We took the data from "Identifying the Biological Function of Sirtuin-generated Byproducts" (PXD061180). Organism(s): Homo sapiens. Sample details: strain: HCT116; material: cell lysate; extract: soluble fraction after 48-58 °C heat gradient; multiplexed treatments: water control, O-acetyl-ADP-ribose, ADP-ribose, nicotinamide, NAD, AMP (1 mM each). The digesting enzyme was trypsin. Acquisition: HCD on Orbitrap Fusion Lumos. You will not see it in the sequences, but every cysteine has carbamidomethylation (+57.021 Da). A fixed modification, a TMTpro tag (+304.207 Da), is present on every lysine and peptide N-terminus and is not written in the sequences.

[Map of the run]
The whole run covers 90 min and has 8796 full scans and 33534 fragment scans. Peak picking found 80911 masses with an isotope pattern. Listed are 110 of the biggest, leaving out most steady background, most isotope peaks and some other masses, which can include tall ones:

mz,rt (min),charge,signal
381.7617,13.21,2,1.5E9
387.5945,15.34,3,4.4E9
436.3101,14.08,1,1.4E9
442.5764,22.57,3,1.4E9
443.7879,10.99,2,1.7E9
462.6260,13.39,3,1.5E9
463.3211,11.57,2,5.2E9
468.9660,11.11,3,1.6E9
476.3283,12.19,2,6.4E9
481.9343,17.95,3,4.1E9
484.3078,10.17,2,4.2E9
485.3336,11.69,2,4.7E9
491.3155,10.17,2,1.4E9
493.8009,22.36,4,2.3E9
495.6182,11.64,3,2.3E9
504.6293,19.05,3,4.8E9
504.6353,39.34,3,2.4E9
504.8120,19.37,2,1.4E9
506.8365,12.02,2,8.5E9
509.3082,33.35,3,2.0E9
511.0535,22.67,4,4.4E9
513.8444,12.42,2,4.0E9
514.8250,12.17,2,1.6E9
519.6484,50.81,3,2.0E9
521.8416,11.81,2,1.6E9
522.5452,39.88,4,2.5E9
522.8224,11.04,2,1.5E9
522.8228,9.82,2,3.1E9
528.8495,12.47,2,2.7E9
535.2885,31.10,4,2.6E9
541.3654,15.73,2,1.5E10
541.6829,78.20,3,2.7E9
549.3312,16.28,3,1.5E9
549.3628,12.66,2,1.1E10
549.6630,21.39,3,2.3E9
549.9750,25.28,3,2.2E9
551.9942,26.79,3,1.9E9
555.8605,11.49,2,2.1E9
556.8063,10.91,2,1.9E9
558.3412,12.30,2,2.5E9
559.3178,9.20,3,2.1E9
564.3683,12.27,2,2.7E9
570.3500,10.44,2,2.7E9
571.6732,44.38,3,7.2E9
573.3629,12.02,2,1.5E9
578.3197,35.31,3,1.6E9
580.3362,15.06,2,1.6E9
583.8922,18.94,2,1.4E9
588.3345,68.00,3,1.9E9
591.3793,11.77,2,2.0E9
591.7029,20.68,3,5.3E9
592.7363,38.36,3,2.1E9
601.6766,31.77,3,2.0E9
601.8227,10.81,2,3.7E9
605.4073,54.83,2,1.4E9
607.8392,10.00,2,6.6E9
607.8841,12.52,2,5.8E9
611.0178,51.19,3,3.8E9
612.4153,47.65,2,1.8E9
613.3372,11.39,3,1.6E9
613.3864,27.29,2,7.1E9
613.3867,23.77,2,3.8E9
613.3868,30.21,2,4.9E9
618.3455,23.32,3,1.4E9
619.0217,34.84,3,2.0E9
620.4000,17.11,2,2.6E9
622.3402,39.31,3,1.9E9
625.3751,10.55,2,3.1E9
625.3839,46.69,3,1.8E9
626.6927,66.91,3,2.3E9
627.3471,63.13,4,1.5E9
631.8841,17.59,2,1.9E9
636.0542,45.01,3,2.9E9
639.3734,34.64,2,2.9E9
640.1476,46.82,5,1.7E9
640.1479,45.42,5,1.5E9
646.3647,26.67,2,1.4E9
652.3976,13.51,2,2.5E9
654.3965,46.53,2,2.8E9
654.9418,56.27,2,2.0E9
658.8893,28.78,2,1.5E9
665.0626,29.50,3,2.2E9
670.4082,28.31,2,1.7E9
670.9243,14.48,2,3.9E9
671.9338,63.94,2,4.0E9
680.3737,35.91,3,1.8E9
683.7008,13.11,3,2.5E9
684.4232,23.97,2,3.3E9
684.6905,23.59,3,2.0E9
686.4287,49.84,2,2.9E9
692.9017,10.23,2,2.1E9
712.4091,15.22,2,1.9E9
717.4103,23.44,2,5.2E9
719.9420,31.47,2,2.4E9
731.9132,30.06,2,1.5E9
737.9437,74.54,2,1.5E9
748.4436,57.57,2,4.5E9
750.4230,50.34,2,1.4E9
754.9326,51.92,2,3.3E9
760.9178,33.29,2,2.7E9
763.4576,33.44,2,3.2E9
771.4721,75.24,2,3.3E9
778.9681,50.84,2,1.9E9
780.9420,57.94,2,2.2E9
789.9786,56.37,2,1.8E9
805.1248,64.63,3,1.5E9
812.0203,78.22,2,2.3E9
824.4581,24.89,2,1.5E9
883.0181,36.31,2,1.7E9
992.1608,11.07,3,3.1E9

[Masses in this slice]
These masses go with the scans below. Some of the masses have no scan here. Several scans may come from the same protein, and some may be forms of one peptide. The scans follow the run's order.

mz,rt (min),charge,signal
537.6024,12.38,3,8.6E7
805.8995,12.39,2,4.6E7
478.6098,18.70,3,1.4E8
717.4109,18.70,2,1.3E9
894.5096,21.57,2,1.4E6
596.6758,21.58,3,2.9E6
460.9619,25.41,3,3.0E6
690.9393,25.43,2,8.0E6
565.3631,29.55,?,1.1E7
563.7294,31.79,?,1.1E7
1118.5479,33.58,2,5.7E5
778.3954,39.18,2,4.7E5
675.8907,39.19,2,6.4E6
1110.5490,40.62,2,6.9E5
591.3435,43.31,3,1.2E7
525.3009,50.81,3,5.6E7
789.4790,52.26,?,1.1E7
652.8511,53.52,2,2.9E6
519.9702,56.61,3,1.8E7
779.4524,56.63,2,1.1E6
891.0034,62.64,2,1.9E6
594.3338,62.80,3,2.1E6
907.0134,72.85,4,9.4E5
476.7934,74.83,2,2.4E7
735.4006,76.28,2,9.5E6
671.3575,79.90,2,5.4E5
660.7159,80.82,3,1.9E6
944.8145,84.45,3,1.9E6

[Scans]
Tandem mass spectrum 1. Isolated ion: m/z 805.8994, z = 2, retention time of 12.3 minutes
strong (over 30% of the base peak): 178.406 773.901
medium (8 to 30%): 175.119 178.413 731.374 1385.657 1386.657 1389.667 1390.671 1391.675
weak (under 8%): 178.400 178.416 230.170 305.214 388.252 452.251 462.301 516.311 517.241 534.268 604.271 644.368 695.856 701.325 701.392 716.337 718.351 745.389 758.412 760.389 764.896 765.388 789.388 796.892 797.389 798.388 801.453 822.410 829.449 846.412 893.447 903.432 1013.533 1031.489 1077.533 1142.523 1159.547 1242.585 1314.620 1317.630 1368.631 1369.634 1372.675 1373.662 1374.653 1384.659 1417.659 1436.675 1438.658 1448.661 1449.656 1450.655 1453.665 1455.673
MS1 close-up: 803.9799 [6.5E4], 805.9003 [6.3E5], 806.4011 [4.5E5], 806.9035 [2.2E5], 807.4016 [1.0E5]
Proposed peptide: M[Oxidation]QQGGAPSPFDR
Conf.: firm, 99%
Also possible: -
From: ATP-dependent 6-phosphofructokinase, platelet type (PFKP, Q01813)
Assignments: precursor-CH4SO^2 at 773.901 | y1 at 175.119 | b6-CH4SO at 829.449 | y9 at 903.432 | y6 at 718.351 | y11 at 1159.547 | b6 at 893.447 | y4 at 534.268 | b11-CH4SO at 1372.675 | y4-NH3 at 517.241 | b4 at 765.388 | y10 at 1031.489 | b1 at 452.251 | b8-CH4SO at 1013.533 | y11-NH3 at 1142.523 | y6-NH3 at 701.325 | b3-CH4SO at 644.368 | y8 at 846.412 | b5-CH4SO at 758.412 | b8 at 1077.533 | b11 at 1436.675 | cleaved tag at 305.214 | precursor-NH3^2 at 797.389 | b2-CH4SO at 516.311 | b5 at 822.410 | y5-NH3 at 604.271 | b4-CH4SO at 701.392 | y7 at 789.388 | precursor-H2O^2 at 796.892

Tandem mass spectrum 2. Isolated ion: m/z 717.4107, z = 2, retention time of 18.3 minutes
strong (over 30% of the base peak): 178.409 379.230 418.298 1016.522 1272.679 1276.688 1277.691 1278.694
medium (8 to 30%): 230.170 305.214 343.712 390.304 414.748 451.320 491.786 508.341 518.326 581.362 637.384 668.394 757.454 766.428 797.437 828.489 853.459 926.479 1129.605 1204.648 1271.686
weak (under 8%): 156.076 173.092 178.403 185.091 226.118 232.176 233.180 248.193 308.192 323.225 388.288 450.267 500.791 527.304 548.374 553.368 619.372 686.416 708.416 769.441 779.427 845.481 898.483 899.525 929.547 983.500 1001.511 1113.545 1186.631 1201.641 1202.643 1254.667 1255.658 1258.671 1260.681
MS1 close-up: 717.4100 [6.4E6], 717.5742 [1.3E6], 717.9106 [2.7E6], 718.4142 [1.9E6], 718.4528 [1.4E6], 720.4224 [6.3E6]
Proposed peptide: LYSEEGK
Conf.: firm, 99%
Also possible: -
From: ATP-dependent 6-phosphofructokinase, platelet type (PFKP, Q01813) (or a close relative)
Assignments: b1 at 418.298 | y6 at 1016.522 | y2 at 508.341 | y5 at 853.459 | b5 at 926.479 | b4 at 797.437 | b2 at 581.362 | y3 at 637.384 | cleaved tag at 305.214 | a1 at 390.304 | y1 at 451.320 | y4 at 766.428 | b3 at 668.394 | b6 at 983.500 | a4 at 769.441 | a2 at 553.368 | a5 at 898.483 | y3-H2O at 619.372 | b4-H2O at 779.427

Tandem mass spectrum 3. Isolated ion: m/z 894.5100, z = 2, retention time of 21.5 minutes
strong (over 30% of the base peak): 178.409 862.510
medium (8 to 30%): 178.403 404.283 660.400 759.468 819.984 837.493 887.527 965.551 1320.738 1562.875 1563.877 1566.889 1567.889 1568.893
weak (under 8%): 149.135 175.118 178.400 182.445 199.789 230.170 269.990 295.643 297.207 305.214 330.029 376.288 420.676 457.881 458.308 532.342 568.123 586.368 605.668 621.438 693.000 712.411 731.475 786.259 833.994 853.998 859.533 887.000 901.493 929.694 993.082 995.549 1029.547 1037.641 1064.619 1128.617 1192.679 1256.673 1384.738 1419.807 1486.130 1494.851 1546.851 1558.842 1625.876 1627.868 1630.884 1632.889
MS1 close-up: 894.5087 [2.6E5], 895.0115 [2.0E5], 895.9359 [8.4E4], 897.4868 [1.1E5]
Proposed peptide: VQQVQPAM[Oxidation]QAVIR
Conf.: firm, 99%
Also possible: -
From: Protein Niban 2 (NIBAN2, Q96TA1)
Assignments: precursor-CH4SO^2 at 862.510 | b1 at 404.283 | b5 at 887.527 | y8-CH4SO at 837.493 | y12-CH4SO at 1320.738 | b3 at 660.400 | b4 at 759.468 | y9-CH4SO at 965.551 | y11-CH4SO at 1192.679 | b2 at 532.342 | y8 at 901.493 | y12 at 1384.738 | a1 at 376.288 | cleaved tag at 305.214 | y10 at 1128.617 | y10-CH4SO at 1064.619 | y9 at 1029.547 | y1 at 175.118 | a4 at 731.475 | a5 at 859.533 | y4 at 458.308 | y11 at 1256.673 | y5 at 586.368

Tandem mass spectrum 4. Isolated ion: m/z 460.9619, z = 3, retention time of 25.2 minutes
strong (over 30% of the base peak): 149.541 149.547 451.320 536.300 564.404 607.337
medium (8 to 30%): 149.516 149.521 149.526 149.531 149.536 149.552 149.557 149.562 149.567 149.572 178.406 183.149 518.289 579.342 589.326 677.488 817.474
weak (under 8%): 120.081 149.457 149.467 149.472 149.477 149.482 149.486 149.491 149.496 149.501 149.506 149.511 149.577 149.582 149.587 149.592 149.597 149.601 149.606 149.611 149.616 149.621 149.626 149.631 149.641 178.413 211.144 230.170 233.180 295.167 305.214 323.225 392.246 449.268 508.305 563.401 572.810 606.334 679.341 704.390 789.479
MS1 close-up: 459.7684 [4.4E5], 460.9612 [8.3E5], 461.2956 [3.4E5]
Proposed peptide: SGSAPILK
Conf.: firm, 99%
Also possible: -
From: Protein Niban 2 (NIBAN2, Q96TA1)
Assignments: b4 at 607.337 | y1 at 451.320 | y2 at 564.404 | b3 at 536.300 | a4 at 579.342 | b3-H2O at 518.289 | y3 at 677.488 | b4-H2O at 589.326 | b6 at 817.474 | cleaved tag at 305.214 | a3 at 508.305 | b2 at 449.268 | b1 at 392.246 | a6 at 789.479 | b5 at 704.390

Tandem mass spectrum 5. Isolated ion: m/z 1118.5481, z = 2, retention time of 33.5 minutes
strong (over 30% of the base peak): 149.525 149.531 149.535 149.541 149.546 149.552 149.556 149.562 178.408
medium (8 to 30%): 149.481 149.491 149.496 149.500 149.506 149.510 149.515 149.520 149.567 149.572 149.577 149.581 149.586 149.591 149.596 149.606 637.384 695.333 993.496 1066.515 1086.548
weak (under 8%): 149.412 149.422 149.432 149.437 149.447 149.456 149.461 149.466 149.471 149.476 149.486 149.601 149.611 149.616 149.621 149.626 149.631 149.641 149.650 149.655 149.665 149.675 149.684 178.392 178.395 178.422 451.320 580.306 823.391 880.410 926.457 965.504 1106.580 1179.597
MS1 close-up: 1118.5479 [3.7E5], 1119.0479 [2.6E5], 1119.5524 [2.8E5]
Proposed peptide: GW[Dioxidation]DQGLLGM[Oxidation]CEGEK
Conf.: tentative, 40%
Also possible: -
From: Peptidyl-prolyl cis-trans isomerase FKBP2 (FKBP2, P26885), if the peptide is right
Assignments: precursor-CH4SO^2 at 1086.548 | b3 at 695.333 | y7-CH4SO at 1066.515 | b6 at 993.496 | y3 at 637.384 | b7 at 1106.580 | b2 at 580.306 | y1 at 451.320 | b5 at 880.410 | a6 at 965.504 | y5 at 926.457 | y8-CH4SO at 1179.597 | b4 at 823.391

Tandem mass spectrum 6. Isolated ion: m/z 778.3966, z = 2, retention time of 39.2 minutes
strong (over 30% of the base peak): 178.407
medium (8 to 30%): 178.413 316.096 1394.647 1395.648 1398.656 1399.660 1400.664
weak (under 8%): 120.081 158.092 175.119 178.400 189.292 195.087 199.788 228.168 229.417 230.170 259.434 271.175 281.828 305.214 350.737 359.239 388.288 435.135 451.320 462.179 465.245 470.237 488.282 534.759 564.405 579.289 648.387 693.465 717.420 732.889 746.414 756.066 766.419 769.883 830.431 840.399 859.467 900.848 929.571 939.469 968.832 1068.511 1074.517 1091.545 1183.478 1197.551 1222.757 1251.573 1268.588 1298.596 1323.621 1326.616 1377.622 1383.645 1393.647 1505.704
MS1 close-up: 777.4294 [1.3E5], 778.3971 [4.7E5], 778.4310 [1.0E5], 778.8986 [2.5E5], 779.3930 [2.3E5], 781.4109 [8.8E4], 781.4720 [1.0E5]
Proposed peptide: CNFNVEEALR
Conf.: good, 90%
Also possible: -
From: Mesoderm induction early response protein 2 (MIER2, Q8N344)
Assignments: y1 at 175.119 | b8 at 1268.588 | precursor-NH3^2 at 769.883 | y9 at 1091.545 | y7 at 830.431 | b6 at 1068.511 | b5 at 939.469 | b4 at 840.399 | b7 at 1197.551 | y4 at 488.282 | immonium F at 120.081 | b8-NH3 at 1251.573 | y3 at 359.239 | y2-NH3 at 271.175 | b1 at 465.245 | cleaved tag at 305.214 | y9-NH3 at 1074.517 | b2 at 579.289 | y1-NH3 at 158.092

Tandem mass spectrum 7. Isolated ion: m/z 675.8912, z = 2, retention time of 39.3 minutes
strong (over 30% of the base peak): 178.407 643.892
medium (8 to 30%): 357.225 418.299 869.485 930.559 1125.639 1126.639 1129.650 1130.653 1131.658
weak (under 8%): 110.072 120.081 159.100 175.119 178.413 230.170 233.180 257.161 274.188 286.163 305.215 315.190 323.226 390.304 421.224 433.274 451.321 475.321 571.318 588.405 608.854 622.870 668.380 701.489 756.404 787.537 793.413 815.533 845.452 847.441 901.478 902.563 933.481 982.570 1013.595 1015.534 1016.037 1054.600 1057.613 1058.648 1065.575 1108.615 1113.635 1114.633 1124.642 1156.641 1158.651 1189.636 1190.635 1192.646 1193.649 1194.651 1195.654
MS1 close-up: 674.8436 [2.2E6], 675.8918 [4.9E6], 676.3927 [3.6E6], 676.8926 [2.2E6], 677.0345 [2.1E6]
Proposed peptide: IGLINDM[Oxidation]VR
Conf.: good, 90%
Also possible: -
From: Eukaryotic translation initiation factor 3 subunit A (EIF3A, Q14152)
Assignments: precursor-CH4SO^2 at 643.892 | y3-CH4SO at 357.225 | b6 at 930.559 | y8-CH4SO at 869.485 | b1 at 418.299 | y1 at 175.119 | b3 at 588.405 | a1 at 390.304 | b4 at 701.489 | y3 at 421.224 | cleaved tag at 305.215 | a6 at 902.563 | y8 at 933.481 | b5 at 815.533 | y2 at 274.188 | b2 at 475.321 | b7-CH4SO at 1013.595 | b8-H2O at 1158.651 | a5 at 787.537 | y2-NH3 at 257.161

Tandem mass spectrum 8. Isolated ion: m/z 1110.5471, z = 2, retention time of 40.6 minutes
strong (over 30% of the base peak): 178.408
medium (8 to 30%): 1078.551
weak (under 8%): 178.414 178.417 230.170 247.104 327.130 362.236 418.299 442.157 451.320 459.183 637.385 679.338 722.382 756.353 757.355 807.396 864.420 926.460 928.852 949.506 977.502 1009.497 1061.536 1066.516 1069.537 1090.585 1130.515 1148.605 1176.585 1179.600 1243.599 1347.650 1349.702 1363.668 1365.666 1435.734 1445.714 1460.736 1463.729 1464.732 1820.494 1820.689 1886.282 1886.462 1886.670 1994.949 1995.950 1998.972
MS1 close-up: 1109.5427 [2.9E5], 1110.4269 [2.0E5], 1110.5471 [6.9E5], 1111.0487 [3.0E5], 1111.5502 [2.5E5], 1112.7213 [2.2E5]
Proposed peptide: GW[Oxidation]DQGLLGM[Oxidation]CEGEK
Conf.: tentative, 40%
Also possible: -
From: Peptidyl-prolyl cis-trans isomerase FKBP2 (FKBP2, P26885), if the peptide is right
Assignments: precursor-CH4SO^2 at 1078.551 | b3 at 679.338 | b6 at 977.502 | y7-CH4SO at 1066.516 | b7 at 1090.585 | y1 at 451.320 | y7 at 1130.515 | y8-CH4SO at 1179.600 | y3 at 637.385 | b1 at 362.236 | a6 at 949.506 | b4 at 807.396 | b5 at 864.420 | y10-CH4SO at 1349.702 | y5 at 926.460 | y8 at 1243.599 | y6-CH4SO at 1009.497

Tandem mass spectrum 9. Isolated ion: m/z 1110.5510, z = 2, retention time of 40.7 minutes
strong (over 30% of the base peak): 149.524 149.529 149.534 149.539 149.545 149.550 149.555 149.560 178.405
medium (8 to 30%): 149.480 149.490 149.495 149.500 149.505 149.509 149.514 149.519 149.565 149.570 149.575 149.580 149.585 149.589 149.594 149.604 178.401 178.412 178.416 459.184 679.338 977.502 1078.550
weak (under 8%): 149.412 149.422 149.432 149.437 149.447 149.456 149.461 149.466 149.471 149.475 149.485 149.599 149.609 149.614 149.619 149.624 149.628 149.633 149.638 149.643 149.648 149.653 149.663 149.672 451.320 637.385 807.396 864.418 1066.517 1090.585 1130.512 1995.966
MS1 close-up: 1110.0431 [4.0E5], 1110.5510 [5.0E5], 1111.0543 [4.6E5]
Proposed peptide: GW[Oxidation]DQGLLGM[Oxidation]CEGEK
Conf.: tentative, 40%
Also possible: -
From: Peptidyl-prolyl cis-trans isomerase FKBP2 (FKBP2, P26885), if the peptide is right
Assignments: precursor-CH4SO^2 at 1078.550 | b6 at 977.502 | b3 at 679.338 | y7-CH4SO at 1066.517 | b7 at 1090.585 | y1 at 451.320 | b5 at 864.418 | b4 at 807.396 | y3 at 637.385 | y7 at 1130.512

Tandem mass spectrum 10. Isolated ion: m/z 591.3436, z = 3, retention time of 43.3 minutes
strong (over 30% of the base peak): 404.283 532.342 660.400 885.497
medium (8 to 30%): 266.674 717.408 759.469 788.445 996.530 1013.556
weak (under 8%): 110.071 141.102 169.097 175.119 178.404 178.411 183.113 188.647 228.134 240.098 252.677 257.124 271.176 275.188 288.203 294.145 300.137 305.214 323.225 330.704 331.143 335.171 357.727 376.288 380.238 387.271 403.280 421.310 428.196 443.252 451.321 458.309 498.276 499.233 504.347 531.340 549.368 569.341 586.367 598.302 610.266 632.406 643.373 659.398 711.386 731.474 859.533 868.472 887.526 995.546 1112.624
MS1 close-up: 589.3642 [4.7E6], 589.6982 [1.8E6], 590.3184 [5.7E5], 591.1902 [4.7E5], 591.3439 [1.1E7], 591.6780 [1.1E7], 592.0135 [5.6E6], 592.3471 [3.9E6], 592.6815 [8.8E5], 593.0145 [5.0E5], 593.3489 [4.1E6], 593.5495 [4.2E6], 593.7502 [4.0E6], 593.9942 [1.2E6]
Compared with scan 3, the neutral mass is about 16.00 Da lighter. Recurring here: that scan's b1, b2, b3, b4, b5, y1, y4 and y5. Moved by the same mass: that scan's y8 to 885.497, y9 to 1013.556, y10 to 1112.624.
Proposed peptide: VQQVQPAMQAVIR
Conf.: firm, 99%
Also possible: -
From: Protein Niban 2 (NIBAN2, Q96TA1)
Assignments: y8 at 885.497 | b3 at 660.400 | b2 at 532.342 | b1 at 404.283 | y9 at 1013.556 | b4 at 759.469 | y7 at 788.445 | y6 at 717.408 | y9-NH3 at 996.530 | y5 at 586.367 | y8^2 at 443.252 | b5 at 887.526 | a3 at 632.406 | y1 at 175.119 | y4 at 458.309 | int. PAMQA at 499.233 | a1 at 376.288 | int. PA at 169.097 | a4 at 731.474 | int. PAMQAV at 598.302 | y8-NH3 at 868.472 | cleaved tag at 305.214 | y10 at 1112.624 | int. QV at 228.134 | int. QPAM at 428.196 | int. PA-CO at 141.102 | y2 at 288.203 | b3-NH3 at 643.373 | int. AMQ at 331.143 | y3 at 387.271 | a2 at 504.347 | int. QQ at 257.124 | int. PAM at 300.137 | y2-NH3 at 271.176 | a5 at 859.533 | y5-NH3 at 569.341

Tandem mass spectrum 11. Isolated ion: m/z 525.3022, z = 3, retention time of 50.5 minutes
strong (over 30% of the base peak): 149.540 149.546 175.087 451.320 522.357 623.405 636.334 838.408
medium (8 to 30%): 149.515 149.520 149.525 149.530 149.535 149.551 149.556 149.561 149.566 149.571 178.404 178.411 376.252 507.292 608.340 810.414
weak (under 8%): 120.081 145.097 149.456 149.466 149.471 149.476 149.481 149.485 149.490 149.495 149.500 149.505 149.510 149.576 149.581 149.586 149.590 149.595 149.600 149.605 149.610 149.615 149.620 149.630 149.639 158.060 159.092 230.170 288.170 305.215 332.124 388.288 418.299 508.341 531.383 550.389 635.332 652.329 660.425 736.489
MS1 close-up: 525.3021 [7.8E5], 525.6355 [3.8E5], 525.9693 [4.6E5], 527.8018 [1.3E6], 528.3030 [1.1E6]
Proposed peptide: AM[Oxidation]EWITAK
Conf.: tentative, 50%
Also possible: AMEW[Oxidation]ITAK (tentative, 50%)
From: ATP-dependent 6-phosphofructokinase, platelet type (PFKP, Q01813)
Assignments (top candidate): b4 at 838.408 | y3 at 623.405 | y1 at 451.320 | y2 at 522.357 | b1 at 376.252 | a4 at 810.414 | y4 at 736.489 | cleaved tag at 305.215 | immonium W at 159.092 | b3 at 652.329

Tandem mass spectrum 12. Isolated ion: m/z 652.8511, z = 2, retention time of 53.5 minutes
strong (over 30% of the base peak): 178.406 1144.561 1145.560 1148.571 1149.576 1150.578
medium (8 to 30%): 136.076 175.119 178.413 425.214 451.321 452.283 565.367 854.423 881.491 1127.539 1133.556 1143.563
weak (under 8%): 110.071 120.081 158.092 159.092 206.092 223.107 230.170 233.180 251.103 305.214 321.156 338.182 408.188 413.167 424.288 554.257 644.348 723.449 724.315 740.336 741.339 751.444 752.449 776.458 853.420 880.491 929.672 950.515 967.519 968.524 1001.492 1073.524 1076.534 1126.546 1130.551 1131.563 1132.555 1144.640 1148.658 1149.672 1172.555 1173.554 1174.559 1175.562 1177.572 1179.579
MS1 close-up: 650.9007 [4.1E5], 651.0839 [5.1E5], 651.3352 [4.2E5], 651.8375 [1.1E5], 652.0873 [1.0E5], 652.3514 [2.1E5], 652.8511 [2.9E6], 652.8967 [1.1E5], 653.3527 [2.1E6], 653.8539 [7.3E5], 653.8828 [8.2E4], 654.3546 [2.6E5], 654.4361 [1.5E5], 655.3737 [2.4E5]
Proposed peptide: FLWESYR
Conf.: firm, 99%
Also possible: -
From: Eukaryotic translation initiation factor 3 subunit A (EIF3A, Q14152)
Assignments: y1 at 175.119 | y3 at 425.214 | b2 at 565.367 | immonium Y at 136.076 | b1 at 452.283 | cleaved tag at 305.214 | immonium W at 159.092 | y2-NH3 at 321.156 | b3 at 751.444 | y1-NH3 at 158.092 | b4 at 880.491 | y5 at 740.336 | a1 at 424.288 | y3-NH3 at 408.188 | y4 at 554.257 | y2 at 338.182 | b5 at 967.519 | a3 at 723.449 | y6 at 853.420 | immonium F at 120.081

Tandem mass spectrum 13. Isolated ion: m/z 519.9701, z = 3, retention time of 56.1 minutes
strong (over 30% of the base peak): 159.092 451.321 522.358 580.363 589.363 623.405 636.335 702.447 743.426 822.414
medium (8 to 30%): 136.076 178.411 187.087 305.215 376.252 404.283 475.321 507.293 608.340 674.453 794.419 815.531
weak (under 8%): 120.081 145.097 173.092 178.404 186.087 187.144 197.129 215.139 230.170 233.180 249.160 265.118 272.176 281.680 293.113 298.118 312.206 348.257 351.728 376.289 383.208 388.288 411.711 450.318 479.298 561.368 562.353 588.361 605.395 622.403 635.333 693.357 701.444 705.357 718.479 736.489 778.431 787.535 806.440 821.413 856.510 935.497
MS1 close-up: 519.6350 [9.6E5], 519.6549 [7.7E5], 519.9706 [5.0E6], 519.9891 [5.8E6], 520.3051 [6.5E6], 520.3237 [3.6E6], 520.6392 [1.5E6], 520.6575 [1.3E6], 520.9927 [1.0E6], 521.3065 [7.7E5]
Proposed peptide: AMEWITAK
Conf.: firm, 99%
Also possible: -
From: ATP-dependent 6-phosphofructokinase, platelet type (PFKP, Q01813)
Assignments: b3 at 636.335 | y1 at 451.321 | y3 at 623.405 | b4 at 822.414 | immonium W at 159.092 | y2 at 522.358 | a4 at 794.419 | b2 at 507.293 | b1 at 376.252 | a3 at 608.340 | cleaved tag at 305.215 | int. TA-CO at 145.097 | y4 at 736.489 | b5 at 935.497 | int. TA at 173.092 | y3-H2O at 605.395 | int. IT at 215.139 | int. IT-H2O at 197.129 | y3^2 at 312.206 | int. IT-CO at 187.144 | a2 at 479.298 | a1 at 348.257 | y4-H2O at 718.479

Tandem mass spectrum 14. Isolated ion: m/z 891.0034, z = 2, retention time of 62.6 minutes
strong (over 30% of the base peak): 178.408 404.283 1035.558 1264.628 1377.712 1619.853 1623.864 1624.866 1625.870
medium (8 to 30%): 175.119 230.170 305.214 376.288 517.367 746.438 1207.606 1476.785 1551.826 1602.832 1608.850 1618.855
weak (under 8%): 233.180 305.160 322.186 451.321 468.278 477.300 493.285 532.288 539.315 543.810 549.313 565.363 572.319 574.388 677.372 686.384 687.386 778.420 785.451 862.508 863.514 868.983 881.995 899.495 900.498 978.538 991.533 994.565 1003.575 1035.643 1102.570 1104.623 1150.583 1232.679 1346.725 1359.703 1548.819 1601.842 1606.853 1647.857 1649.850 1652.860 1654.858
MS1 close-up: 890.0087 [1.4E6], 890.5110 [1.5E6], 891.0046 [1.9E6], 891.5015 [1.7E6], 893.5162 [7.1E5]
Proposed peptide: VIGGDGSLTGANLFR
Conf.: tentative, 55%
Also possible: VIGGDGSLTGANIFR (speculative, 30%)
From: ATP-dependent 6-phosphofructokinase, platelet type (PFKP, Q01813) (or a close relative)
Assignments (top candidate): y10 at 1035.558 | y14 at 1377.712 | b1 at 404.283 | y13 at 1264.628 | b2 at 517.367 | a1 at 376.288 | cleaved tag at 305.214 | b5 at 746.438 | y1 at 175.119 | y12 at 1207.606 | precursor-H2O^2 at 881.995 | b12 at 1346.725 | b3 at 574.388 | y7 at 778.420 | y6 at 677.372 | y2-NH3 at 305.160 | b8 at 1003.575 | b11 at 1232.679 | y4-NH3 at 532.288 | b6-H2O at 785.451 | y9 at 978.538 | y11 at 1150.583 | b9 at 1104.623 | y4 at 549.313 | y2 at 322.186 | y14-H2O at 1359.703

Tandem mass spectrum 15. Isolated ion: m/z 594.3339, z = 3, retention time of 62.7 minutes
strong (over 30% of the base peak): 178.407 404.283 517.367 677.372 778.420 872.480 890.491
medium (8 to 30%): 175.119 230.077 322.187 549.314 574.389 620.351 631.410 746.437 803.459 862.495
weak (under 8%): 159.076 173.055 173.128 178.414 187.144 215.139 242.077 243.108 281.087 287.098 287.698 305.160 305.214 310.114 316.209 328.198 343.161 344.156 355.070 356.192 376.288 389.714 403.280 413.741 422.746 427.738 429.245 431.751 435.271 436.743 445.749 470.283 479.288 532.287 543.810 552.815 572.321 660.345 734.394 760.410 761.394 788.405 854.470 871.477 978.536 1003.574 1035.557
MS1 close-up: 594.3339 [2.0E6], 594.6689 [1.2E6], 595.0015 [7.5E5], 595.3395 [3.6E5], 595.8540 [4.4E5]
Proposed peptide: VIGGDGSLTGANLFR
Conf.: fair, 65%
Also possible: VIGGDGSLTGANIFR (speculative, 35%)
From: ATP-dependent 6-phosphofructokinase, platelet type (PFKP, Q01813) (or a close relative)
Assignments (top candidate): y7 at 778.420 | y6 at 677.372 | b1 at 404.283 | b7-H2O at 872.480 | b7 at 890.491 | b2 at 517.367 | b6 at 803.459 | b5 at 746.437 | y5 at 620.351 | b3 at 574.389 | y4 at 549.314 | b4 at 631.410 | y1 at 175.119 | a7 at 862.495 | int. GGD at 230.077 | y2 at 322.187 | int. IGGD at 343.161 | a1 at 376.288 | y2-NH3 at 305.160 | y9 at 978.536 | int. GGDG at 287.098 | y3 at 435.271 | int. LT at 215.139 | int. TGAN at 344.156 | cleaved tag at 305.214 | y10 at 1035.557 | b8 at 1003.574 | y7-H2O at 760.410 | y7-NH3 at 761.394 | y6-NH3 at 660.345 | y7^2 at 389.714 | int. GD at 173.055 | int. GAN at 243.108 | int. TG at 159.076 | int. LT-CO at 187.144 | y4-NH3 at 532.287 | int. GANL at 356.192

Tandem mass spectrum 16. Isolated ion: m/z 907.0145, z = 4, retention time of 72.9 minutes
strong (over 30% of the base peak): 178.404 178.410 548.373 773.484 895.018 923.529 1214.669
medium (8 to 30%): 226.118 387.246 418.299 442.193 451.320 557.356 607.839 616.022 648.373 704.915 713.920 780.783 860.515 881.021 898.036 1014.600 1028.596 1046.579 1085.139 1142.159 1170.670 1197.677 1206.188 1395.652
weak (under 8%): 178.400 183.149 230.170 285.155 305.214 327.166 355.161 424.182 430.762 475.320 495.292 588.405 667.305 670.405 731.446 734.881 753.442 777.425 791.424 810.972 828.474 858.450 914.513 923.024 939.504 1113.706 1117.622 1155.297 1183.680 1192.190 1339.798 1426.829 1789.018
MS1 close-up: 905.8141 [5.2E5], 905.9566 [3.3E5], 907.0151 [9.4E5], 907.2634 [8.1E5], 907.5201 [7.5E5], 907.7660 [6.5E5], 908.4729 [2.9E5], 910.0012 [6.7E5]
Proposed peptide: GLLAQGLRPESPPPAGPLLNGAPAGESPQPK
Conf.: firm, 98%
Also possible: -
From: Protein Niban 2 (NIBAN2, Q96TA1)
Assignments: y2 at 548.373 | b16^2 at 923.529 | y9 at 1214.669 | b15^2 at 895.018 | y4 at 773.484 | b18^2 at 1028.596 | y9^2 at 607.839 | b11^2 at 713.920 | b22^2 at 1206.188 | b21^2 at 1170.670 | y5 at 860.515 | b11-H2O^2 at 704.915 | y1 at 451.320 | b19^2 at 1085.139 | int. PQ at 226.118 | b20^2 at 1142.159 | y7 at 1046.579 | int. ESPQ at 442.193 | b22-NH3^2 at 1197.677 | b8^2 at 557.356 | y4^2 at 387.246 | b10^2 at 670.405 | int. PAGE at 355.161 | b13^2 at 810.972 | b11 at 1426.829 | cleaved tag at 305.214 | b12-H2O^2 at 753.442 | int. PLLNG at 495.292 | y8 at 1117.622 | b3 at 588.405 | int. LNG at 285.155 | y5^2 at 430.762 | b10 at 1339.798 | b8 at 1113.706 | b2 at 475.320 | b15 at 1789.018

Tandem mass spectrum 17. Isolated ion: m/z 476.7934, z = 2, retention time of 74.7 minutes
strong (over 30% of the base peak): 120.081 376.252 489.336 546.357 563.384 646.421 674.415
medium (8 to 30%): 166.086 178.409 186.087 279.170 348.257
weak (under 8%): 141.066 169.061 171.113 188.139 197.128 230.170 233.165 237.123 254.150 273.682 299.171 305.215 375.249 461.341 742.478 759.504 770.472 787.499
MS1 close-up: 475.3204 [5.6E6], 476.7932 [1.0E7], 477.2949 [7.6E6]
Proposed peptide: unknown

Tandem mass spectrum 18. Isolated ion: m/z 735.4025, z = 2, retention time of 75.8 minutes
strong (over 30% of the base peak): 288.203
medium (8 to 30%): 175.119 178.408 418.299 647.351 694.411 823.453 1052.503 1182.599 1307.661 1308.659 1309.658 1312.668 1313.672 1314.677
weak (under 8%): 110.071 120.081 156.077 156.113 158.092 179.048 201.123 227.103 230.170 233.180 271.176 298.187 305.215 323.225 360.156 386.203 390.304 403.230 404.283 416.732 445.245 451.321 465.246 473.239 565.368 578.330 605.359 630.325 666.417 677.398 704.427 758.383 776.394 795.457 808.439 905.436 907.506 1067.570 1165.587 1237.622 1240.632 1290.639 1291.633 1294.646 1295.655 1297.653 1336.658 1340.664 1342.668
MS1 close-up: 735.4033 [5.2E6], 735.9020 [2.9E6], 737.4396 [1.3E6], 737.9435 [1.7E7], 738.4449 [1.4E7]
Proposed peptide: IFEEPFDIR
Conf.: firm, 99%
Also possible: -
From: ATP-dependent 6-phosphofructokinase, platelet type (PFKP, Q01813)
Assignments: y2 at 288.203 | b4 at 823.453 | b7 at 1182.599 | y5 at 647.351 | b1 at 418.299 | y1 at 175.119 | y8 at 1052.503 | b3 at 694.411 | y6 at 776.394 | int. PFD at 360.156 | a1 at 390.304 | cleaved tag at 305.215 | b2 at 565.368 | y2-NH3 at 271.176 | a4 at 795.457 | y5-NH3 at 630.325 | immonium F at 120.081 | y1-NH3 at 158.092 | int. EP at 227.103 | y7 at 905.436 | y3-NH3 at 386.203 | int. PFDI at 473.239 | y3 at 403.230 | a3 at 666.417 | y6-H2O at 758.383 | b6 at 1067.570

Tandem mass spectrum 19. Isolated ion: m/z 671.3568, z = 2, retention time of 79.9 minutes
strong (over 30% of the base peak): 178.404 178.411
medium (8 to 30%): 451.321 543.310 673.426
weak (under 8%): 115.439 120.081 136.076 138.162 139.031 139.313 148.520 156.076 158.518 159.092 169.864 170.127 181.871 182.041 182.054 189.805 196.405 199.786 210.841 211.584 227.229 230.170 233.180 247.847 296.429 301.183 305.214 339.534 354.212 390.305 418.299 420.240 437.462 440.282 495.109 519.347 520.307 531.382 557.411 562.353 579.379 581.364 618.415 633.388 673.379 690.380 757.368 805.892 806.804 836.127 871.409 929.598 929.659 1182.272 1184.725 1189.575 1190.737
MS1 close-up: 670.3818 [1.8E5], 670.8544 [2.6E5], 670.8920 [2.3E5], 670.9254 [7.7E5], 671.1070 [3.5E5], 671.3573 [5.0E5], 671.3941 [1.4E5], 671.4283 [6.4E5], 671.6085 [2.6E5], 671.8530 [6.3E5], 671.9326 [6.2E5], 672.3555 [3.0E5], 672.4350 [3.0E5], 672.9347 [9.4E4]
Proposed peptide: none found

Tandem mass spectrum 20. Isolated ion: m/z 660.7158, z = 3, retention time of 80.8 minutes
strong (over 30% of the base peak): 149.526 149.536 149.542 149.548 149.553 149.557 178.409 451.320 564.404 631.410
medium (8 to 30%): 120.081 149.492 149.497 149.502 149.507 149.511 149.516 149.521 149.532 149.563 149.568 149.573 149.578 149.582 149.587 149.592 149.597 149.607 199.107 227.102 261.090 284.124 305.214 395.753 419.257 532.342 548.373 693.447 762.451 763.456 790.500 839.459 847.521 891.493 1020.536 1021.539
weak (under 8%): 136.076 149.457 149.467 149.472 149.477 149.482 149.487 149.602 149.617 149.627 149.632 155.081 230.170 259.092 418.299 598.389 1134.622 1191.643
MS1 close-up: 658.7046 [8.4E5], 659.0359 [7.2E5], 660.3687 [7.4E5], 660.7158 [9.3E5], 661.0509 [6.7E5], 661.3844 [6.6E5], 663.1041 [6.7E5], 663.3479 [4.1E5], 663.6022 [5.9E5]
Proposed peptide: NLVMEELGPELK
Conf.: firm, 99%
Also possible: -
From: Protein Niban 2 (NIBAN2, Q96TA1)
Assignments: y1 at 451.320 | b3 at 631.410 | y2 at 564.404 | b2 at 532.342 | y4 at 790.500 | b6 at 1020.536 | y5 at 847.521 | b5 at 891.493 | b4 at 762.451 | y4^2 at 395.753 | cleaved tag at 305.214 | int. GPE at 284.124 | y3 at 693.447 | b1 at 419.257

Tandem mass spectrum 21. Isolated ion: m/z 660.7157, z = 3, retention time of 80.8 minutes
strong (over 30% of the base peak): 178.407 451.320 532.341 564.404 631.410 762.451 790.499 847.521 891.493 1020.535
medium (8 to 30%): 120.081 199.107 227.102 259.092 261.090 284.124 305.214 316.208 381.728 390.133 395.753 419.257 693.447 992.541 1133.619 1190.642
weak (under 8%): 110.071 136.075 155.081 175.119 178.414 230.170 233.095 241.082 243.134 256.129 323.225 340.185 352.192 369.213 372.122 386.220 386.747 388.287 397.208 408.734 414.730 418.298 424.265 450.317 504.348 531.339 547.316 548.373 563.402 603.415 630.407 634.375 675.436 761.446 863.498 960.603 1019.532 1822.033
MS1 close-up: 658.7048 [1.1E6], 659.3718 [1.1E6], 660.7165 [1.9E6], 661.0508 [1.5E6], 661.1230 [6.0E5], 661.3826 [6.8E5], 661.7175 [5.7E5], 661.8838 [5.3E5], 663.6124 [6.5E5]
Same precursor as scan 20 and at about the same time. Recurring here: that scan's b5, b6, y1, y2, y3, y4, y4^2 and y5.
Proposed peptide: NLVMEELGPELK
Conf.: firm, 99%
Also possible: -
From: Protein Niban 2 (NIBAN2, Q96TA1)
Assignments: b3 at 631.410 | y1 at 451.320 | b6 at 1020.535 | y2 at 564.404 | y4 at 790.499 | y5 at 847.521 | b2 at 532.341 | b4 at 762.451 | b5 at 891.493 | y4^2 at 395.753 | y3 at 693.447 | int. PE at 227.102 | b7 at 1133.619 | int. PE-CO at 199.107 | b8 at 1190.642 | int. ME at 261.090 | int. GPE at 284.124 | b1 at 419.257 | int. EE at 259.092 | cleaved tag at 305.214 | int. MEE at 390.133 | a6 at 992.541 | a3 at 603.415 | int. GP at 155.081 | y6 at 960.603 | y3-H2O at 675.436 | int. EE-H2O at 241.082 | a2 at 504.348 | y5^2 at 424.265 | int. ELGP at 397.208 | int. ME-CO at 233.095 | y4-H2O^2 at 386.747 | a5 at 863.498 | int. PEL at 340.185 | int. EL at 243.134 | int. MEE-H2O at 372.122

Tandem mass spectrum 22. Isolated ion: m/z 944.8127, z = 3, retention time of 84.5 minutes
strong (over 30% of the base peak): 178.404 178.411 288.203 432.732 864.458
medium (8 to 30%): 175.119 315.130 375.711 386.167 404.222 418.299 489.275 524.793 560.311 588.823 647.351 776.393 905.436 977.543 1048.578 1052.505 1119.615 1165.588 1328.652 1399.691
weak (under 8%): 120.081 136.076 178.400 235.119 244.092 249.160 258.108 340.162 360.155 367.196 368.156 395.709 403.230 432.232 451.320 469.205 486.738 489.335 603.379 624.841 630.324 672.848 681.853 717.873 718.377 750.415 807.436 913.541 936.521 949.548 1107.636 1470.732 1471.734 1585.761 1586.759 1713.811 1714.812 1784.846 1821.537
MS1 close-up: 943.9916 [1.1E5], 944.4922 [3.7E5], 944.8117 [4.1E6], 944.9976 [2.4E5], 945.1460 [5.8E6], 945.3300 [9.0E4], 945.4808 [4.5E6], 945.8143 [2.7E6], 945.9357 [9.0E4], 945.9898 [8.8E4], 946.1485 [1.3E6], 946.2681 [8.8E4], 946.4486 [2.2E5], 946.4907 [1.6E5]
Relative to scan 18, this peptide measures about 1362.63 Da heavier. The peaks in common include scan 18's b1, y1, y2, y3, y5, y6, y7 and y8.
Proposed peptide: LANM[Oxidation]GGLAAGADAAYIFEEPFDIR
Conf.: firm, 99%
Also possible: -
From: ATP-dependent 6-phosphofructokinase, platelet type (PFKP, Q01813)
Assignments: y2 at 288.203 | b6 at 864.458 | y8 at 1052.505 | y5 at 647.351 | b8 at 1048.578 | y9 at 1165.588 | y10 at 1328.652 | b7 at 977.543 | y6 at 776.393 | y7 at 905.436 | int. AGAD at 315.130 | y11 at 1399.691 | y1 at 175.119 | b9 at 1119.615 | b1 at 418.299 | y15 isotope at 1714.812 | immonium F at 120.081 | b3 at 603.379 | y15 at 1713.811 | immonium Y at 136.076 | y13 isotope at 1586.759 | b2 at 489.335 | y12 isotope at 1471.734 | b4 at 750.415 | int. PFD at 360.155 | y13 at 1585.761 | int. ADA at 258.108 | b5 at 807.436 | y12 at 1470.732 | int. GAD at 244.092 | y16 at 1784.846 | a7 at 949.548 | y5-NH3 at 630.324 | b7-CH4SO at 913.541 | y3 at 403.230

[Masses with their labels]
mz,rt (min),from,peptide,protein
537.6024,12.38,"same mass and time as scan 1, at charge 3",M[Oxidation]QQGGAPSPFDR,PFKP
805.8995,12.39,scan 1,M[Oxidation]QQGGAPSPFDR,PFKP
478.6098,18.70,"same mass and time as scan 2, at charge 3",LYSEEGK,PFKP (or a close relative)
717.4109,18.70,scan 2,LYSEEGK,PFKP (or a close relative)
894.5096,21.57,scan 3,VQQVQPAM[Oxidation]QAVIR,NIBAN2
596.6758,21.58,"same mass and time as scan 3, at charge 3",VQQVQPAM[Oxidation]QAVIR,NIBAN2
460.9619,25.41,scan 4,SGSAPILK,NIBAN2
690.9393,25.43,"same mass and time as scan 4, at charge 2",SGSAPILK,NIBAN2
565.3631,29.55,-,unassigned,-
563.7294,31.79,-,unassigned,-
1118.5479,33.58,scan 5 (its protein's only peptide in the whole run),GW[Dioxidation]DQGLLGM[Oxidation]CEGEK (only a guess),"FKBP2, if the peptide is right (rests on one peptide)"
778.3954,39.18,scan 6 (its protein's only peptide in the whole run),CNFNVEEALR,MIER2 (rests on one peptide)
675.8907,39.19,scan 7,IGLINDM[Oxidation]VR,EIF3A
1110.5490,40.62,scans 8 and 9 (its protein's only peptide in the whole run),GW[Oxidation]DQGLLGM[Oxidation]CEGEK (only a guess),"FKBP2, if the peptide is right (rests on one peptide)"
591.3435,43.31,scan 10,VQQVQPAMQAVIR,NIBAN2
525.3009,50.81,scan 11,AM[Oxidation]EWITAK (site uncertain),PFKP
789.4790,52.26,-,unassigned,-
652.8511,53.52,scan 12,FLWESYR,EIF3A
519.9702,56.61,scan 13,AMEWITAK,PFKP
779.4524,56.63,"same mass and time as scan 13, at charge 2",AMEWITAK,PFKP
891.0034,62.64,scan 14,VIGGDGSLTGANLFR (I or L uncertain),PFKP (or a close relative)
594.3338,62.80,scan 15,VIGGDGSLTGANLFR (I or L uncertain),PFKP (or a close relative)
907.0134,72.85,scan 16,GLLAQGLRPESPPPAGPLLNGAPAGESPQPK,NIBAN2
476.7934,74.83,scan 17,unassigned,-
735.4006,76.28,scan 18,IFEEPFDIR,PFKP
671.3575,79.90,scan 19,unassigned,-
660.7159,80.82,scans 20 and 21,NLVMEELGPELK,NIBAN2
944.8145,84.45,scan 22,LANM[Oxidation]GGLAAGADAAYIFEEPFDIR,PFKP

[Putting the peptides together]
- Scans 1, 2, 11, 13, 14, 15, 18 and 22: 6 peptides of ATP-dependent 6-phosphofructokinase, platelet type (PFKP, Q01813). These scans cover residues 124-138, 590-613, 653-659, 672-683 and 693-700 of its 784 residues. 2 of the peptides could also come from a close relative.
- Scans 3, 4, 10, 16, 20 and 21: 4 peptides of Protein Niban 2 (NIBAN2, Q96TA1). These scans cover residues 146-153, 239-250, 294-306 and 655-685 of its 746 residues.
- Scans 7 and 12: 2 peptides of Eukaryotic translation initiation factor 3 subunit A (EIF3A, Q14152). These scans cover residues 152-158 and 368-376 of its 1382 residues.